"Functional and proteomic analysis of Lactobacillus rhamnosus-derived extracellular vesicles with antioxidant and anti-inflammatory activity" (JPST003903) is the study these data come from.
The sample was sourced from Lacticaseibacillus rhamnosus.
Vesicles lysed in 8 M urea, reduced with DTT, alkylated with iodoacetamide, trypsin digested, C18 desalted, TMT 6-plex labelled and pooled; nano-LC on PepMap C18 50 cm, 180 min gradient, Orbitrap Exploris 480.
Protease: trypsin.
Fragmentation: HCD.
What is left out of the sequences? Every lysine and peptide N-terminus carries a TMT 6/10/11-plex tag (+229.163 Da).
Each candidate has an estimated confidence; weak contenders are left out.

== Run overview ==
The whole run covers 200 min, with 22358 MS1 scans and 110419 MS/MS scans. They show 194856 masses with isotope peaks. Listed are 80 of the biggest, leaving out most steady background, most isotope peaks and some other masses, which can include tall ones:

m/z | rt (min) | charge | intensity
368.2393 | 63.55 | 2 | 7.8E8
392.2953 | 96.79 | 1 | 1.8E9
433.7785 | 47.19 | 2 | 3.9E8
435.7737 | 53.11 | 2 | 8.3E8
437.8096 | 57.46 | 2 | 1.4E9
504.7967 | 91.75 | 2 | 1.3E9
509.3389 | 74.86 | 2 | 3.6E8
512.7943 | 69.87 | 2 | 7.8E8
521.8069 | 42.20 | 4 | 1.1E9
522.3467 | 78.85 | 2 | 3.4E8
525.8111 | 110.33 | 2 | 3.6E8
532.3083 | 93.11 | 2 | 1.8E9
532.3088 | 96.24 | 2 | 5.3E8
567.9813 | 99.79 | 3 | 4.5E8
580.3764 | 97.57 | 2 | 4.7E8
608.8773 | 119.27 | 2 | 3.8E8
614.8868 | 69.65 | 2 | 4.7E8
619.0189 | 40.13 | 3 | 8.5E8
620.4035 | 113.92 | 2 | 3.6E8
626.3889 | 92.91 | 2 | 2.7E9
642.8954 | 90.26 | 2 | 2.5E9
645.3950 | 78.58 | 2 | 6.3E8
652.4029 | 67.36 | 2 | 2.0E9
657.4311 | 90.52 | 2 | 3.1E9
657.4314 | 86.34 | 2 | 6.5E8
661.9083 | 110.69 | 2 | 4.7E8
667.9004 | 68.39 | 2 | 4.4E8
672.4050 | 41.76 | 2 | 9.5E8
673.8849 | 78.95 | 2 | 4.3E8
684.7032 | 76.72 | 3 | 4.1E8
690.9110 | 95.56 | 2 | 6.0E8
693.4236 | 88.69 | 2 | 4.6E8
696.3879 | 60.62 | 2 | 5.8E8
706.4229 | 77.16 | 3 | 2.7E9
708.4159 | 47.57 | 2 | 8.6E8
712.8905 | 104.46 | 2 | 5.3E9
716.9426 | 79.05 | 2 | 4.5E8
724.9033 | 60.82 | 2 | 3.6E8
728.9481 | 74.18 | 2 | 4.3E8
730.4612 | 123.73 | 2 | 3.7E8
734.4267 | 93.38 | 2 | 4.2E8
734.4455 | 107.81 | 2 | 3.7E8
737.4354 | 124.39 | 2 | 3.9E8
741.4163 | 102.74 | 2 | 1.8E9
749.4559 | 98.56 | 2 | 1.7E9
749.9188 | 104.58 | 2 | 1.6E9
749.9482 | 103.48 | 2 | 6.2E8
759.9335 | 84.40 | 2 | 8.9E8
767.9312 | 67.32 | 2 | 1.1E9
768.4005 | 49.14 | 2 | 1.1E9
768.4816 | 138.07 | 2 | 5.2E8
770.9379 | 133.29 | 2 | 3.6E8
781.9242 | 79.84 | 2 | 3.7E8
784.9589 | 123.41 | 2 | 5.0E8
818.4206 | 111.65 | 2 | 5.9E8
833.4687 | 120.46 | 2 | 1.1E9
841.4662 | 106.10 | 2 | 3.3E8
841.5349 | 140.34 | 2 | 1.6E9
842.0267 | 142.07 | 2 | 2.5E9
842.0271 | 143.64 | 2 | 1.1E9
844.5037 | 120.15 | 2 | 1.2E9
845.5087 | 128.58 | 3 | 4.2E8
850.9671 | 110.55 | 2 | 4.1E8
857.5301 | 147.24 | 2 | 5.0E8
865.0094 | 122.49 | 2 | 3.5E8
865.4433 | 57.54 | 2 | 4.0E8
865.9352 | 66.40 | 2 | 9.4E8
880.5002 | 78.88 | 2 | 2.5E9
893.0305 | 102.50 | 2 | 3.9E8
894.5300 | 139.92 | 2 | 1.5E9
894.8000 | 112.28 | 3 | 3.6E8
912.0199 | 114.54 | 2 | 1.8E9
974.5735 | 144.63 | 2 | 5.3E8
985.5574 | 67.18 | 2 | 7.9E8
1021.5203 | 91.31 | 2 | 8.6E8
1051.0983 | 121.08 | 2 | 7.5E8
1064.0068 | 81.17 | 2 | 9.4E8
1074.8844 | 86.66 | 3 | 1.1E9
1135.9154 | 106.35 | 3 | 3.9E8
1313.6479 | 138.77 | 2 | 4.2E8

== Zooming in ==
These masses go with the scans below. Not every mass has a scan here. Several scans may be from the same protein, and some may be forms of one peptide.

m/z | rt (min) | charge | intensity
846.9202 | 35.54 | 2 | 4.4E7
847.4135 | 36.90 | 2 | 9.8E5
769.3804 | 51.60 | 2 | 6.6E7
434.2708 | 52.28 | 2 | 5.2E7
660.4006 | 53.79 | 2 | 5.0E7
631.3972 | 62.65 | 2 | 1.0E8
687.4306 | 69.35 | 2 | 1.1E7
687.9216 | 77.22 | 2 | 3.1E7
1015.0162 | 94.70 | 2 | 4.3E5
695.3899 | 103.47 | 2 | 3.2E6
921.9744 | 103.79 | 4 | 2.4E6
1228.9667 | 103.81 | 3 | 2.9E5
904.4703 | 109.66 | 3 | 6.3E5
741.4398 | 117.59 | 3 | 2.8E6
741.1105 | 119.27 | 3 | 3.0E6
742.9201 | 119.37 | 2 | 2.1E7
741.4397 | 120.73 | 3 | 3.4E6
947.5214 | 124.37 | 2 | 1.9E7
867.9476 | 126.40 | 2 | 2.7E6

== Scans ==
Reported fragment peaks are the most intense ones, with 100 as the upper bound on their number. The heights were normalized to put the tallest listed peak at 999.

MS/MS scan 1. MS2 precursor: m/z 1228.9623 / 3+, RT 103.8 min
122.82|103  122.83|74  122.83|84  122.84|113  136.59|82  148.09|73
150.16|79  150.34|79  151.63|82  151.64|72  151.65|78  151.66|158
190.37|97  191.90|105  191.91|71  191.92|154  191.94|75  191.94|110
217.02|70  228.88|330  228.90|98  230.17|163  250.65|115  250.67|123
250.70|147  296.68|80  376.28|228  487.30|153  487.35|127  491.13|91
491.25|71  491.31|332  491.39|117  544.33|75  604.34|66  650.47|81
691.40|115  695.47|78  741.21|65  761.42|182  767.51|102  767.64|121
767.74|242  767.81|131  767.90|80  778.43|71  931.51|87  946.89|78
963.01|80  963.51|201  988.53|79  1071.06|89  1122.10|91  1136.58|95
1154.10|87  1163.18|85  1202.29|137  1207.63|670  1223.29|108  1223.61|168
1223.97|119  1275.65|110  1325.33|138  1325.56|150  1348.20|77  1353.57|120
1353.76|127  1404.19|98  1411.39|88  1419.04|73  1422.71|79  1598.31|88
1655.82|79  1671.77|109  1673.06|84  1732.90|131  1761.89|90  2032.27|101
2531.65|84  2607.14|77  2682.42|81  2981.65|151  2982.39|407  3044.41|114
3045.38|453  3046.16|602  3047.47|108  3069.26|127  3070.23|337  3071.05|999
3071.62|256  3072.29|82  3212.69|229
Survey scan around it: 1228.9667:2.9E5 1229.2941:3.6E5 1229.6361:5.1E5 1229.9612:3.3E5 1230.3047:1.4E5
Rank 1: SQVFSTAADNQPAVDIHVLQGERPM(ox)AADDK
Estimated confidence: 0.90
From: Chaperone protein DnaK (dnaK, A0A171J8M4)
Fragment assignments: intact tag at 230.17, y1 at 376.28, y2 at 491.31, b3 at 544.33, b4 at 691.40, b5 at 778.43, y15++ at 963.01, y19-CH4SO++ at 1122.10, b9 at 1136.58, y19++ at 1154.10, precursor-CH4SO+++ at 1207.63, precursor-NH3+++ at 1223.29

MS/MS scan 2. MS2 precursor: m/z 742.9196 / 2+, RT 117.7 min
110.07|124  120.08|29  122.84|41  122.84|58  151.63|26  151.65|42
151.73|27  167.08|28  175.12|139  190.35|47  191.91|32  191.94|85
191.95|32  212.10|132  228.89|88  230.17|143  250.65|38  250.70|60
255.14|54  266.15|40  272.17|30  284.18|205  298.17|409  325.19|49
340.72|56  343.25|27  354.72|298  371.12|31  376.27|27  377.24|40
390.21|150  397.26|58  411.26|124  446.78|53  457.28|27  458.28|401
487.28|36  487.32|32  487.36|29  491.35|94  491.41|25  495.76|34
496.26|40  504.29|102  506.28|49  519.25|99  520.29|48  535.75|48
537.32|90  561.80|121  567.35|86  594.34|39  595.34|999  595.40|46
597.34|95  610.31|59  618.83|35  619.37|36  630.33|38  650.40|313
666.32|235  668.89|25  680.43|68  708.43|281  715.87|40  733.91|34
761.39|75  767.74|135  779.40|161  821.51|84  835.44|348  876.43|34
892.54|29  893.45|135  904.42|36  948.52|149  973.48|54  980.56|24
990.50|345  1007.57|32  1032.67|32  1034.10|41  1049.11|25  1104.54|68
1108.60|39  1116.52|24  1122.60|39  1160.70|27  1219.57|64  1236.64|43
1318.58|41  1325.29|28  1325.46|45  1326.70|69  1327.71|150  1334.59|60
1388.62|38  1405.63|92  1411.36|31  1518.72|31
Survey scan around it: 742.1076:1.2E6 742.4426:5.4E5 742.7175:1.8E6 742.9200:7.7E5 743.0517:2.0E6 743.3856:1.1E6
Rank 1: FELTDIPPAPR
Estimated confidence: 0.99
From: Chaperone protein DnaK (dnaK, A0A171J8M4)
Fragment assignments: immonium F at 120.08, y1 at 175.12, intact tag at 230.17, y2-NH3 at 255.14, y2 at 272.17, b1 at 377.24, b2 at 506.28, y5-NH3 at 520.29, y5 at 537.32, b3 at 619.37, y6 at 650.40, precursor-H2O++ at 733.91, b5 at 835.44, b6 at 948.52, y10 at 1108.60
Apparently also in the isolation window: LDHIIADDNPNLFESQR [z=3] - y3 at 390.21, b2 at 458.28, y4 at 519.25, b3 at 595.34, y5 at 666.32, b4 at 708.43, y6 at 779.40, b5 at 821.51, b6 at 892.54, y7 at 893.45, y8 at 990.50, b7 at 1007.57, y9 at 1104.54, b8 at 1122.60, y10 at 1219.57, b9 at 1236.64, y11 at 1334.59, y12 at 1405.63, y13 at 1518.72

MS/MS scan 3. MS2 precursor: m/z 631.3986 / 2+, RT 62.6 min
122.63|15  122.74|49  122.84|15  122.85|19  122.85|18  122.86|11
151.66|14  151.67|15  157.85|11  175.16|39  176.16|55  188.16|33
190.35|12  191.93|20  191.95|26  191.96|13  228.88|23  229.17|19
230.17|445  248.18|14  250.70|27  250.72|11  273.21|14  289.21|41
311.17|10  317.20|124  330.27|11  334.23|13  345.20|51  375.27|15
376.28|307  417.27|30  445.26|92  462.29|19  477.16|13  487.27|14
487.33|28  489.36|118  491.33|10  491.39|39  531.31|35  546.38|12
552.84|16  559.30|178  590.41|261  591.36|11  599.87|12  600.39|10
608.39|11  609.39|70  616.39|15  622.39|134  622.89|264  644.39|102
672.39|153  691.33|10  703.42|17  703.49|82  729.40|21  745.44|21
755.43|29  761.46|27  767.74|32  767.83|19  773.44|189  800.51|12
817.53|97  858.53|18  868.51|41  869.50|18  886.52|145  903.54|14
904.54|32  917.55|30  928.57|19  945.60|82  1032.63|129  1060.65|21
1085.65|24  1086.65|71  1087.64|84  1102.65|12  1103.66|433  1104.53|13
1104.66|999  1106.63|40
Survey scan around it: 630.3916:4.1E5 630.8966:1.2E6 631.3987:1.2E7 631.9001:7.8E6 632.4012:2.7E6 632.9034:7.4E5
Rank 1: SQNITIK
Estimated confidence: 0.99
From: Chaperone protein DnaK (dnaK, A0A171J8M4)
Fragment assignments: intact tag at 230.17, a1 at 289.21, b1 at 317.20, y1 at 376.28, a2 at 417.27, b2 at 445.26, y2 at 489.36, a3 at 531.31, b3 at 559.30, y3 at 590.41, precursor-H2O++ at 622.39, precursor-NH3++ at 622.89, a4 at 644.39, b4 at 672.39, y4 at 703.49, a5 at 745.44, b5-H2O at 755.43, b5 at 773.44, y5-NH3 at 800.51, y5 at 817.53, a6 at 858.53, b6-H2O at 868.51, b6 at 886.52, y6-NH3 at 928.57, y6 at 945.60

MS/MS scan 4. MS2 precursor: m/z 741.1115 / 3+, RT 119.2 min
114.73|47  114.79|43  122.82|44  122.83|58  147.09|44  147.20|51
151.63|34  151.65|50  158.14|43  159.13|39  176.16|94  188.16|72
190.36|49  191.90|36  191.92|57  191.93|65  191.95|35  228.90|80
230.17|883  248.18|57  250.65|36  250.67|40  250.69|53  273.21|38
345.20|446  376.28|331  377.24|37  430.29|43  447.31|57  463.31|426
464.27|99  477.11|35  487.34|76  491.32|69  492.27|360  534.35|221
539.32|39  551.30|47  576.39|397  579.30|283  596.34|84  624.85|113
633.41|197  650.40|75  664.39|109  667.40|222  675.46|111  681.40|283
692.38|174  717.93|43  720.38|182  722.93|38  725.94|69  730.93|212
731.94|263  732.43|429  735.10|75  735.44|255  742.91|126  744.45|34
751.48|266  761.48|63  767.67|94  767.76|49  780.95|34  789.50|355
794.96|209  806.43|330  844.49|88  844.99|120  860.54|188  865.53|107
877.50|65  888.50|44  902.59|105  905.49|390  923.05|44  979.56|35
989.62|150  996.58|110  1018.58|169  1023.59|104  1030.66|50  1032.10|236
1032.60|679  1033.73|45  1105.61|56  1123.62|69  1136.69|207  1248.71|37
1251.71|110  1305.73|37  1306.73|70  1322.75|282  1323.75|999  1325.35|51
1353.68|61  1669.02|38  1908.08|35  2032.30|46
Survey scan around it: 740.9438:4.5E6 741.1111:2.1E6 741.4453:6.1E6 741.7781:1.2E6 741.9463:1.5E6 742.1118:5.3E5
Rank 1: FDIDKNGIVQVSAK
Estimated confidence: 0.99
From: Chaperone protein DnaK (dnaK, A0A171J8M4)
Fragment assignments: intact tag at 230.17, y1 at 376.28, b1 at 377.24, y2-NH3 at 430.29, y2 at 447.31, a2 at 464.27, b2 at 492.27, y3 at 534.35, b5++ at 539.32, b6++ at 596.34, b7++ at 624.85, y4 at 633.41, b8++ at 681.40, b4 at 720.38, b9++ at 730.93, precursor-H2O+++ at 735.10, precursor-NH3+++ at 735.44, y5-NH3 at 744.45, y10++ at 751.48, y5 at 761.48, b10++ at 794.96, b11++ at 844.49, b11++ M+1 at 844.99, y6 at 860.54, y12++ at 865.53, y13++ at 923.05, y8 at 1030.66
Apparently also in the isolation window: DFSINVISK [z=2] - y2 at 463.31, y3 at 576.39, b3 at 579.30, y4 at 675.46, b4 at 692.38, y5 at 789.50, b5 at 806.43, y6 at 902.59, b6 at 905.49, y7 at 989.62, b7 at 1018.58, b8 at 1105.61, y8 at 1136.69

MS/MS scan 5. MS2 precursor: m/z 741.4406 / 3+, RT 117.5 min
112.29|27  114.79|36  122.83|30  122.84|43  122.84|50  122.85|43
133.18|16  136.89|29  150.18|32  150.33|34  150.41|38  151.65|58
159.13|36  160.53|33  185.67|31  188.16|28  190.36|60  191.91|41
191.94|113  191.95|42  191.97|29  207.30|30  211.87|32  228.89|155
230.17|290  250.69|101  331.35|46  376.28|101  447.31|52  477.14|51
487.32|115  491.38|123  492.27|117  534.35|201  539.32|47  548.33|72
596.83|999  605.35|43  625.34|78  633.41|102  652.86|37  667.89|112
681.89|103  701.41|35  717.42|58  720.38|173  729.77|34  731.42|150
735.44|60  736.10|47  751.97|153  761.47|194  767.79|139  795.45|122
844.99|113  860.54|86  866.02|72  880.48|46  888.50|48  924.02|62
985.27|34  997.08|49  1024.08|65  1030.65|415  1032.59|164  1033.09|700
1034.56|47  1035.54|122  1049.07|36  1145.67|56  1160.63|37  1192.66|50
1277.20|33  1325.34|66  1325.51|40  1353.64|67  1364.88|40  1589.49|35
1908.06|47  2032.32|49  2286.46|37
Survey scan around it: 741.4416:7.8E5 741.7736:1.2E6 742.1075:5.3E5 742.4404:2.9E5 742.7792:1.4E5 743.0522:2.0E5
Compared with scan 4, this peptide measures about 0.99 Da heavier. The peaks in common include that scan's b5++, y1, y2, y3, y4, y5, y6 and y8. Shifted by that mass, divided by the ion's charge: scan 4's b6++ to 596.83, b7++ to 625.34, b8++ to 681.89, b9++ to 731.42, b10++ to 795.45.
Rank 1: FDIDKN(deam)GIVQVSAK
Estimated confidence: 0.99
From: Chaperone protein DnaK (dnaK, A0A171J8M4)
Fragment assignments: intact tag at 230.17, y1 at 376.28, y2 at 447.31, y7++ at 487.32, b2 at 492.27, y3 at 534.35, b5++ at 539.32, b6++ at 596.83, b3 at 605.35, b7++ at 625.34, y4 at 633.41, b8++ at 681.89, internal DIDK at 701.41, b4 at 720.38, b9++ at 731.42, precursor-H2O+++ at 735.44, y10++ at 751.97, y5 at 761.47, b10++ at 795.45, b11++ at 844.99, y6 at 860.54, y12++ at 866.02, b12++ at 888.50, b13++ at 924.02, y8 at 1030.65, y9 at 1145.67, b6 at 1192.66

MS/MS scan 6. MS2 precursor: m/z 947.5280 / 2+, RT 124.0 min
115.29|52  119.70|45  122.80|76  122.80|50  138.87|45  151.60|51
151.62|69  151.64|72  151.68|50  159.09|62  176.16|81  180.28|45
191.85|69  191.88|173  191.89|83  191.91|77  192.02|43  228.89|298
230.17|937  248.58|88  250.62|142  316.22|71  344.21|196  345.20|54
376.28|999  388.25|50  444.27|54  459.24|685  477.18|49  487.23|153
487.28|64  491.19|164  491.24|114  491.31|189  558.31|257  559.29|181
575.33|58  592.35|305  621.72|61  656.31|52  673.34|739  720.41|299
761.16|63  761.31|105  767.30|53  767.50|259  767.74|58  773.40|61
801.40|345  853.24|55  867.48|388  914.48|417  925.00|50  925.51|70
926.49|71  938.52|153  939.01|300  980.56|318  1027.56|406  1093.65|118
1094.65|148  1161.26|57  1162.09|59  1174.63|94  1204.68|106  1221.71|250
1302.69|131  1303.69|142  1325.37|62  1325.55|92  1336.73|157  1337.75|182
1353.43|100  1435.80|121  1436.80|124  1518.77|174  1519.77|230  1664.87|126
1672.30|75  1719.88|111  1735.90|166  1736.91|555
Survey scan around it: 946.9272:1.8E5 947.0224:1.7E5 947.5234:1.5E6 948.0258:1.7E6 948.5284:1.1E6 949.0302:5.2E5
Rank 1: NDVDQLLFQTDK
Estimated confidence: 0.90
From: Chaperone protein DnaK (dnaK, A0A171J8M4)
Fragment assignments: intact tag at 230.17, a1 at 316.22, b1 at 344.21, y1 at 376.28, b2 at 459.24, y2 at 491.31, b3 at 558.31, y3 at 592.35, b4-NH3 at 656.31, b4 at 673.34, y4 at 720.41, a5 at 773.40, b5 at 801.40, y5 at 867.48, b6 at 914.48, precursor-H2O++ at 938.52, precursor-NH3++ at 939.01, y6 at 980.56, b7 at 1027.56, y7 at 1093.65, y7 M+1 at 1094.65, b8 at 1174.63, y8-NH3 at 1204.68, y8 at 1221.71, b9 at 1302.69, b9 M+1 at 1303.69, y9 at 1336.73, y9 M+1 at 1337.75, y10 at 1435.80, y10 M+1 at 1436.80, b11 at 1518.77, b11 M+1 at 1519.77

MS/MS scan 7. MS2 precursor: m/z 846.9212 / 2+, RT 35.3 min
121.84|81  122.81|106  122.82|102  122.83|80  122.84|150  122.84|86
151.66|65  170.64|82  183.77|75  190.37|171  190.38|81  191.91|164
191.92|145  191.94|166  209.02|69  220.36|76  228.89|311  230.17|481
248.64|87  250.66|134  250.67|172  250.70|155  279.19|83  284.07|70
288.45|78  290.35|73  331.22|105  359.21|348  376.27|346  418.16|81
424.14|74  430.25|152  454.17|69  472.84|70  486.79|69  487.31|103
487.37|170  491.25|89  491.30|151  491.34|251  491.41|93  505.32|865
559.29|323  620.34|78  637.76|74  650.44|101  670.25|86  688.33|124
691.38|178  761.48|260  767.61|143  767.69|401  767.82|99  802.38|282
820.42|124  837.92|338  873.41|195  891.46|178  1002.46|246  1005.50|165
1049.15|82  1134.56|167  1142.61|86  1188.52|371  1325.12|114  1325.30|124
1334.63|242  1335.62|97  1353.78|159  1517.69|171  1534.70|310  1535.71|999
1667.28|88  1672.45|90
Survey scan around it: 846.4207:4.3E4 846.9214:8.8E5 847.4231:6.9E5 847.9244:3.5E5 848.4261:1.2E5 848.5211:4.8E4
Rank 1: EAEENAEADEK
Estimated confidence: 0.99
From: Chaperone protein DnaK (dnaK, A0A171J8M4)
Fragment assignments: intact tag at 230.17, a1 at 331.22, b1 at 359.21, y1 at 376.27, b2 at 430.25, y2-H2O at 487.31, y2 at 505.32, b3 at 559.29, y3 at 620.34, b4 at 688.33, y4 at 691.38, b5 at 802.38, y5 at 820.42, precursor-H2O++ at 837.92, b6 at 873.41, y6 at 891.46, b7 at 1002.46, y7 at 1005.50, y8 at 1134.56, b9 at 1188.52, y10 at 1334.63

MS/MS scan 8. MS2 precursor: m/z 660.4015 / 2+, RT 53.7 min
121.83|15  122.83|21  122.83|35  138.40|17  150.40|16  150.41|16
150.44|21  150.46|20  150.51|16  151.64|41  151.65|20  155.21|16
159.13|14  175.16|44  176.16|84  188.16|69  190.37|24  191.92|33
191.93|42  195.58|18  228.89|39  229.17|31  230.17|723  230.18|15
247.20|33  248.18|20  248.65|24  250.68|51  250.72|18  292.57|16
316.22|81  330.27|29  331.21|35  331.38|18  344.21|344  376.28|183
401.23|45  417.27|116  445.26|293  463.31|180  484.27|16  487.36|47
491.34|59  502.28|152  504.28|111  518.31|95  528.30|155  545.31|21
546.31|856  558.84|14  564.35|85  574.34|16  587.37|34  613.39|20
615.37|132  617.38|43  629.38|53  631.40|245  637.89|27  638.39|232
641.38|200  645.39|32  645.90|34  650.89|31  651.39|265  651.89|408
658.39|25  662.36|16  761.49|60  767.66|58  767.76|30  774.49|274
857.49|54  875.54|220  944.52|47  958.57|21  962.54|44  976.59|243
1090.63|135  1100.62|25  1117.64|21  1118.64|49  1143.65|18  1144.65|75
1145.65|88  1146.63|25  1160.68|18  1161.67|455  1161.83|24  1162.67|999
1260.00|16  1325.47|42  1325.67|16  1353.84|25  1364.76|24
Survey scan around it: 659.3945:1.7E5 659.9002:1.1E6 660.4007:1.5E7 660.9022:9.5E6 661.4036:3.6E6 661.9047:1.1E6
Rank 1: NTTIPTSK
Estimated confidence: 0.99
From: Chaperone protein DnaK (dnaK, A0A171J8M4)
Fragment assignments: intact tag at 230.17, a1 at 316.22, y4++ at 331.21, b1 at 344.21, y1 at 376.28, a2 at 417.27, b2 at 445.26, y2 at 463.31, a3 at 518.31, b3-H2O at 528.30, b3 at 546.31, y3 at 564.35, b4-H2O at 641.38, precursor-H2O++ at 651.39, precursor-NH3++ at 651.89, y5 at 774.49, b6 at 857.49, y6 at 875.54, b7 at 944.52, y7-H2O at 958.57, y7 at 976.59

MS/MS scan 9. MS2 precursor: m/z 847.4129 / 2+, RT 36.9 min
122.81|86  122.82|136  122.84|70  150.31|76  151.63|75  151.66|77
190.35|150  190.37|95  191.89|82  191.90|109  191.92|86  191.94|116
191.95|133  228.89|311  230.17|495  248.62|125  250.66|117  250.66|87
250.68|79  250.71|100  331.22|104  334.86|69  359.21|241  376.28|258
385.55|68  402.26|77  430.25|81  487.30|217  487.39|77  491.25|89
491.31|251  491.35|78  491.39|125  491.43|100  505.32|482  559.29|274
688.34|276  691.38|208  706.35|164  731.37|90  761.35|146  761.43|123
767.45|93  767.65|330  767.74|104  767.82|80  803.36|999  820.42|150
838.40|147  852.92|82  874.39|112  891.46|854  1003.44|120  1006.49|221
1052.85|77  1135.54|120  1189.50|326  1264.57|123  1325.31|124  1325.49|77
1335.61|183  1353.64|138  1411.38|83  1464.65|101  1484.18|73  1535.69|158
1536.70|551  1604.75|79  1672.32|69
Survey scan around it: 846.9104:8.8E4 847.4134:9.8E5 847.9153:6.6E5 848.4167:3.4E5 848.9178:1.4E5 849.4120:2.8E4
Against scan 7, this peptide measures about 0.98 Da heavier. The peaks in common include scan 7's b2, b3, b4, y1, y2, y4, y5 and y6. Moved by the same mass: that scan's b5 to 803.36, b6 to 874.39, b7 to 1003.44, b9 to 1189.50, y7 to 1006.49.
Rank 1: EAEEN(deam)AEADEK
Estimated confidence: 0.99
From: Chaperone protein DnaK (dnaK, A0A171J8M4)
Fragment assignments: intact tag at 230.17, a1 at 331.22, b1 at 359.21, y1 at 376.28, a2 at 402.26, b2 at 430.25, y2-H2O at 487.30, y2 at 505.32, b3 at 559.29, b4 at 688.34, y4 at 691.38, b5 at 803.36, y5 at 820.42, precursor-H2O++ at 838.40, b6 at 874.39, y6 at 891.46, b7 at 1003.44, y7 at 1006.49, y8 at 1135.54, b9 at 1189.50, y9 at 1264.57, y10 at 1335.61

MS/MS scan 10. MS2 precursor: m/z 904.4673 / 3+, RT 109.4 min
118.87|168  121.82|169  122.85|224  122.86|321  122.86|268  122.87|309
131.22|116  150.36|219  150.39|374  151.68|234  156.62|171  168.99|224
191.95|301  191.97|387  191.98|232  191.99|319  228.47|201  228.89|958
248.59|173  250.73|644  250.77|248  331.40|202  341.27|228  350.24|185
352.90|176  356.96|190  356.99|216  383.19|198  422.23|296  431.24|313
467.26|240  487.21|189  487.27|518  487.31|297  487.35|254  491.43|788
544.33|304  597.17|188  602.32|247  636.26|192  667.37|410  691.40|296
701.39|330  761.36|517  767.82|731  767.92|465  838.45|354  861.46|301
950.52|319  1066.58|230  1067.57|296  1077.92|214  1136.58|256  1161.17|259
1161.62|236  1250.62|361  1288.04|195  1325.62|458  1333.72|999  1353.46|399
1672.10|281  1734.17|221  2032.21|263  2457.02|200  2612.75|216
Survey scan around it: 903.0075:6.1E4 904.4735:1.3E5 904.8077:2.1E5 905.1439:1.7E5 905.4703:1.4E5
Against scan 1, this peptide measures about 973.48 Da lighter. The peaks in common include scan 1's b3, b4 and b9. Moved by the same mass, divided by the ion's charge: that scan's y19++ to 667.37 (y12++ here).
Rank 1: SQVFSTAADNQPAVDIHVLQGER
Estimated confidence: 0.90
From: Chaperone protein DnaK (dnaK, A0A171J8M4)
Fragment assignments: internal PAVD at 383.19, y8-H2O++ at 467.26, b3 at 544.33, y5 at 602.32, y12++ at 667.37, b4 at 691.40, y6 at 701.39, y7 at 838.45, b6-H2O at 861.46, b7 at 950.52, y9 at 1066.58, b9 at 1136.58, b10 at 1250.62, y12 at 1333.72

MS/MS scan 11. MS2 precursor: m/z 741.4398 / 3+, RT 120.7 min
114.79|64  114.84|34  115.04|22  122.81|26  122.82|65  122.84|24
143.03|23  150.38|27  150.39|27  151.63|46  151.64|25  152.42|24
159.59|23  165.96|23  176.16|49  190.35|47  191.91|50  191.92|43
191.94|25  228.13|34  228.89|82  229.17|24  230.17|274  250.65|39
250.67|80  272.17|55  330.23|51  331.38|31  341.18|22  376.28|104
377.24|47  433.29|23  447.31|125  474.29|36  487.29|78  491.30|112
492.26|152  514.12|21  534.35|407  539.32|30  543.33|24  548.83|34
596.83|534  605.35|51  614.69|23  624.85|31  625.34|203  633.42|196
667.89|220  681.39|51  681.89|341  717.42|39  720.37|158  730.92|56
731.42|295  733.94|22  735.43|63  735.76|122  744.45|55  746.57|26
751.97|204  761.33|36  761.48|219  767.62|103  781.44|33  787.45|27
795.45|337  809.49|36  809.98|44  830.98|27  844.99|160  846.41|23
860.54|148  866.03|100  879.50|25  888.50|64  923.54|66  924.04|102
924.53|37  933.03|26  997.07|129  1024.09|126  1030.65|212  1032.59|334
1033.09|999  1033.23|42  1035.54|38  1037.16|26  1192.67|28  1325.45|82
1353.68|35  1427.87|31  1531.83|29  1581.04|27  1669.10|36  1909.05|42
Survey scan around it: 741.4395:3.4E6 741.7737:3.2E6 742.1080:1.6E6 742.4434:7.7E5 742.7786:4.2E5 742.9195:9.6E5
The same precursor as scan 5, but 3 min later. Shared peaks include that scan's y2, y3, y4, y5, y6, y8, y10++ and y12++.
Rank 1: FDIDKN(deam)GIVQVSAK
Estimated confidence: 0.99
From: Chaperone protein DnaK (dnaK, A0A171J8M4)
Fragment assignments: internal VQ at 228.13, intact tag at 230.17, y1 at 376.28, b1 at 377.24, y2 at 447.31, b2 at 492.26, y3 at 534.35, b5++ at 539.32, b6++ at 596.83, b3 at 605.35, b7++ at 625.34, y4 at 633.42, b8++ at 681.89, b4 at 720.37, b9++ at 731.42, precursor-H2O+++ at 735.43, precursor-NH3+++ at 735.76, y5-NH3 at 744.45, y10++ at 751.97, y5 at 761.48, b10++ at 795.45, y11++ at 809.49, y11++ M+1 at 809.98, b11++ at 844.99, y6 at 860.54, y12++ at 866.03, b12-H2O++ at 879.50, b12++ at 888.50, y13++ at 923.54, y13++ M+1 at 924.04, y8 at 1030.65, b6 at 1192.67

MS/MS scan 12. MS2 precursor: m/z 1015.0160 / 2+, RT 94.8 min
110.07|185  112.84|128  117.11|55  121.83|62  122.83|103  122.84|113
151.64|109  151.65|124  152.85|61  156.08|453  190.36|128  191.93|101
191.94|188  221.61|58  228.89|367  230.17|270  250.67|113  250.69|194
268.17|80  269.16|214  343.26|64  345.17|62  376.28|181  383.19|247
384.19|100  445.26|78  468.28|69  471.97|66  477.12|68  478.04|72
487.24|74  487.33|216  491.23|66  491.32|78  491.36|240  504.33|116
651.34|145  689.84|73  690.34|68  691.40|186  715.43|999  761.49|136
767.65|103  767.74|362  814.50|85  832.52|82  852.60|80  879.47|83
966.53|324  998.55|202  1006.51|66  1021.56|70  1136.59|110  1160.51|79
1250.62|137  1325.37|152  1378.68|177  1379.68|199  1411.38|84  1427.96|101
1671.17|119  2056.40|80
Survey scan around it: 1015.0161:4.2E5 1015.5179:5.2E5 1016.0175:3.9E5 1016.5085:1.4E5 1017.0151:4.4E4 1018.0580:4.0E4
Compared with scan 10, the neutral mass is about 682.36 Da lighter. The peaks in common include that scan's b4, b9 and b10. Shifted by that mass: that scan's y12 to 651.34 (y6 here).
Rank 1: SQVFSTAADNQPAVDIH
Estimated confidence: 0.99
From: Chaperone protein DnaK (dnaK, A0A171J8M4)
Fragment assignments: immonium H at 110.07, y1 at 156.08, intact tag at 230.17, internal PAV at 268.17, y2 at 269.16, internal PAVD at 383.19, y3 at 384.19, b2 at 445.26, y6 at 651.34, b4 at 691.40, b6 at 879.47, precursor-NH3++ at 1006.51, b8 at 1021.56, b9 at 1136.59, b10 at 1250.62, b11 at 1378.68, b11 M+1 at 1379.68

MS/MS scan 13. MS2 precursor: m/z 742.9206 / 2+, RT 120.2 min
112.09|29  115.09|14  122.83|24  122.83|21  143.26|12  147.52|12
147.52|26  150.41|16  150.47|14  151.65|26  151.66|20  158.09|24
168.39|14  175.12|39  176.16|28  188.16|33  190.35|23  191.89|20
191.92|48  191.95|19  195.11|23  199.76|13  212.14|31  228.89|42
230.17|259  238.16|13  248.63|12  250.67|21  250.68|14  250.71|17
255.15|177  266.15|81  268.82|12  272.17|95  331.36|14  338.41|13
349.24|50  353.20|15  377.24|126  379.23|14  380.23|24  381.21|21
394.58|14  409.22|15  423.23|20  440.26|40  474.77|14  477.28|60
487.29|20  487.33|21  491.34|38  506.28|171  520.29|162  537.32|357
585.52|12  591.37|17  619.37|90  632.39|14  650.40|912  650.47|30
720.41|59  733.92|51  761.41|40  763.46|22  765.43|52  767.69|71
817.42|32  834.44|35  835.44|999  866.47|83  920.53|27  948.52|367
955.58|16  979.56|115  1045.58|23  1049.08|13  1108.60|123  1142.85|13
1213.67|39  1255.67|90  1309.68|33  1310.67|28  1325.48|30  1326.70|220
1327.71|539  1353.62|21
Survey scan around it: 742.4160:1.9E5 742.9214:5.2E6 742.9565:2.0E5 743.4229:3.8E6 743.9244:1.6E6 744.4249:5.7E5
Same precursor as scan 2, but 2 min later. Shared peaks include scan 2's b3, b5, b6, y1, y2, y5, y6 and y10.
Rank 1: FELTDIPPAPR
Estimated confidence: 0.99
From: Chaperone protein DnaK (dnaK, A0A171J8M4)
Fragment assignments: immonium R-NH3 at 112.09, y1-NH3 at 158.09, y1 at 175.12, internal PP at 195.11, intact tag at 230.17, y2-NH3 at 255.15, internal PPA at 266.15, y2 at 272.17, a1 at 349.24, b1 at 377.24, internal IPPA at 379.23, y4-NH3 at 423.23, y4 at 440.26, b2 at 506.28, y5-NH3 at 520.29, y5 at 537.32, a3 at 591.37, b3 at 619.37, y6 at 650.40, b4 at 720.41, precursor-H2O++ at 733.92, y7 at 765.43, b5-H2O at 817.42, b5 at 835.44, y8 at 866.47, a6 at 920.53, b6 at 948.52, y9 at 979.56, b7 at 1045.58, y10 at 1108.60, b9 at 1213.67

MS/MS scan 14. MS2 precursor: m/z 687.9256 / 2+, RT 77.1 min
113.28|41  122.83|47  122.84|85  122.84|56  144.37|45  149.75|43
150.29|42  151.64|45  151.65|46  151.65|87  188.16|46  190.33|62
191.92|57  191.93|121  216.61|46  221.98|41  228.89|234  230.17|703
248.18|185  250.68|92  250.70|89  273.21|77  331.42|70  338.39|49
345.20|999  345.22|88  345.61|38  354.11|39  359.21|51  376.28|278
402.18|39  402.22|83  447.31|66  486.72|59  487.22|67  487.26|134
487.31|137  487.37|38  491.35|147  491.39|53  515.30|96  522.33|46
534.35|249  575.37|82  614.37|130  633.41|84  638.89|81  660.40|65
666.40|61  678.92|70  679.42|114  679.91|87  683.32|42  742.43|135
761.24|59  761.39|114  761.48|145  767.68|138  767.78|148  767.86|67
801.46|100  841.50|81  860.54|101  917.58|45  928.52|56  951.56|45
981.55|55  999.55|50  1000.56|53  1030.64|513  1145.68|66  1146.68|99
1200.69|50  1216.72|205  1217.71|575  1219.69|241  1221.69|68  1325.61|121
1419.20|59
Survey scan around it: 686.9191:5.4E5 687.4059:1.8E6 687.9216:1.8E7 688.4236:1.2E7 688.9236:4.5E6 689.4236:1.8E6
Compared with scan 11, the neutral mass is about 847.46 Da lighter. The peaks in common include that scan's y1, y2, y3, y4, y5, y6 and y8.
Rank 1: N(deam)GIVQVSAK
Estimated confidence: 0.99
From: Chaperone protein DnaK (dnaK, A0A171J8M4)
Fragment assignments: intact tag at 230.17, b1 at 345.20, y1 at 376.28, b2 at 402.22, y2 at 447.31, y7++ at 487.31, b3 at 515.30, y3 at 534.35, b4 at 614.37, y4 at 633.41, precursor-H2O++ at 678.92, precursor-NH3++ at 679.42, b5 at 742.43, y5 at 761.48, b6 at 841.50, y6 at 860.54, b7 at 928.52, b8-H2O at 981.55, b8 at 999.55, b8 M+1 at 1000.56, y8 at 1030.64

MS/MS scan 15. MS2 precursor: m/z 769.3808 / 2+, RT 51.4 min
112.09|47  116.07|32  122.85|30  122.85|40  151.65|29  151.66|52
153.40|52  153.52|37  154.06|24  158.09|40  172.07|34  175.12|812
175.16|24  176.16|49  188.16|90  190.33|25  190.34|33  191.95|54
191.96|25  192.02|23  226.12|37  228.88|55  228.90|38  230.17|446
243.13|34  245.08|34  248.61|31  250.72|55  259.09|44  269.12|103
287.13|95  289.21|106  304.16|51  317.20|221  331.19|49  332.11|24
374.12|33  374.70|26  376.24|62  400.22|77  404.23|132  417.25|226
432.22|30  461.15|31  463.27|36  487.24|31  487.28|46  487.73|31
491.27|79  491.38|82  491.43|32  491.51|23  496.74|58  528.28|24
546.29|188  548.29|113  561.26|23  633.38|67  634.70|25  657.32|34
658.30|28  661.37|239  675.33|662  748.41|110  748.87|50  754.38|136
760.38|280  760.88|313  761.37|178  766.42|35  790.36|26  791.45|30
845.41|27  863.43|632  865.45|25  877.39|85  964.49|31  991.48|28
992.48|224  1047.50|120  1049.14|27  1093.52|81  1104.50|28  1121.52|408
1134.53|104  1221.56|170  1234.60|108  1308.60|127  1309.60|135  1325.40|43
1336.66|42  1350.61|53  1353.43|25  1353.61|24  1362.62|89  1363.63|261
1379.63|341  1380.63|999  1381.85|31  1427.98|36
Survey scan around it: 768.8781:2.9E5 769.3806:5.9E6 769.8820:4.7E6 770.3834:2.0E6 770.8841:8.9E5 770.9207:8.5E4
Rank 1: SSSGLSDEEIER
Estimated confidence: 0.99
From: Chaperone protein DnaK (dnaK, A0A171J8M4)
Fragment assignments: immonium R-NH3 at 112.09, y1-NH3 at 158.09, y1 at 175.12, intact tag at 230.17, internal EI at 243.13, internal DE at 245.08, internal EE at 259.09, y2-NH3 at 287.13, a1 at 289.21, y2 at 304.16, b1 at 317.20, internal SDE at 332.11, internal DEE at 374.12, a2 at 376.24, y3-NH3 at 400.22, b2 at 404.23, y3 at 417.25, internal SDEE at 461.15, a3 at 463.27, b3 at 491.27, y4-H2O at 528.28, y4 at 546.29, b4 at 548.29, a5 at 633.38, y5-H2O at 657.32, y5-NH3 at 658.30, b5 at 661.37, y5 at 675.33, b6 at 748.41, precursor-H2O++ at 760.38, precursor-H2O++ M+1 at 760.88, y6 at 790.36, b7-H2O at 845.41, b7 at 863.43, y7 at 877.39, b8 at 992.48, y9 at 1047.50, a9 at 1093.52, b9 at 1121.52, y10 at 1134.53, y11 at 1221.56, b10 at 1234.60

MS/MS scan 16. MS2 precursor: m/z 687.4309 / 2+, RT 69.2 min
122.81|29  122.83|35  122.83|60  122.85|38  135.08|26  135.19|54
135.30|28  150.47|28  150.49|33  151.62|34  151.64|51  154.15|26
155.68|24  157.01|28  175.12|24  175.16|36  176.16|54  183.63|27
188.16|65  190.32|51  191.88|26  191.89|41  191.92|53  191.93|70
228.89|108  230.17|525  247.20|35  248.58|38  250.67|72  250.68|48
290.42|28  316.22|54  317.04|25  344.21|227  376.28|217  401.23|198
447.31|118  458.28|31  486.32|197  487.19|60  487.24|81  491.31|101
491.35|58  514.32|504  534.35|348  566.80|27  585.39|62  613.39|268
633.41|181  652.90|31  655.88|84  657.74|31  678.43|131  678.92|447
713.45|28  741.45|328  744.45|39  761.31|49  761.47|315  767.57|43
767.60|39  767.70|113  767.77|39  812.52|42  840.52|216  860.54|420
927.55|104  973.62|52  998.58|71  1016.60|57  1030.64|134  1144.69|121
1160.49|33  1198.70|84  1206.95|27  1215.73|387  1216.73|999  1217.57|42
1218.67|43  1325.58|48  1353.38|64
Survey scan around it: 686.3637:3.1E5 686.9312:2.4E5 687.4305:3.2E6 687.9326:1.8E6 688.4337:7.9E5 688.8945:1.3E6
Relative to scan 14, the neutral mass is about 0.99 Da lighter. Recurring here: that scan's y1, y2, y3, y4, y5, y6 and y8. Moved by the same mass: scan 14's b1 to 344.21, b2 to 401.23, b3 to 514.32, b4 to 613.39, b5 to 741.45.
Rank 1: NGIVQVSAK
Estimated confidence: 0.99
From: Chaperone protein DnaK (dnaK, A0A171J8M4)
Fragment assignments: intact tag at 230.17, a1 at 316.22, b1 at 344.21, y1 at 376.28, b2 at 401.23, y2 at 447.31, a3 at 486.32, b3 at 514.32, y3 at 534.35, a4 at 585.39, b4 at 613.39, y4 at 633.41, precursor-H2O++ at 678.43, precursor-NH3++ at 678.92, a5 at 713.45, b5 at 741.45, y5-NH3 at 744.45, y5 at 761.47, a6 at 812.52, b6 at 840.52, y6 at 860.54, b7 at 927.55, y7 at 973.62, b8 at 998.58, y8 at 1030.64

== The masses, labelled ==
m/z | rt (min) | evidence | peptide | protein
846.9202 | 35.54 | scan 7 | EAEENAEADEK | dnaK
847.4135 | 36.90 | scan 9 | EAEEN(deam)AEADEK | dnaK
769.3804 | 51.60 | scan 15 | SSSGLSDEEIER | dnaK
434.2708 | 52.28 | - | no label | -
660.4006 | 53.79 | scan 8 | NTTIPTSK | dnaK
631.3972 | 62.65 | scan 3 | SQNITIK | dnaK
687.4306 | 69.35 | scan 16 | NGIVQVSAK | dnaK
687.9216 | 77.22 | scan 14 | N(deam)GIVQVSAK | dnaK
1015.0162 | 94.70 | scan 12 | SQVFSTAADNQPAVDIH | dnaK
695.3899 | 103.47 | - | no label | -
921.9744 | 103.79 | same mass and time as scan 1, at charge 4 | SQVFSTAADNQPAVDIHVLQGERPM(ox)AADDK | dnaK
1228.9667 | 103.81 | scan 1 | SQVFSTAADNQPAVDIHVLQGERPM(ox)AADDK | dnaK
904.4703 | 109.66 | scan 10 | SQVFSTAADNQPAVDIHVLQGER | dnaK
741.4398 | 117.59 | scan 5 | FDIDKN(deam)GIVQVSAK | dnaK
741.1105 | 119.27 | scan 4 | FDIDKNGIVQVSAK | dnaK
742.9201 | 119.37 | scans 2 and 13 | FELTDIPPAPR | dnaK
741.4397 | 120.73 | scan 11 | FDIDKN(deam)GIVQVSAK | dnaK
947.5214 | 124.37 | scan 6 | NDVDQLLFQTDK | dnaK
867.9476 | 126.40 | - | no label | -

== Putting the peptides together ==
- Scans 1, 2, 3, 4, 5, 6, 7, 8, 9, 10, 11, 12, 13, 14, 15 and 16: 11 peptides of Chaperone protein DnaK (dnaK, A0A171J8M4). These scans cover residues 386-423, 428-438, 447-460, 467-485, 489-499 and 508-519 of its 619 residues.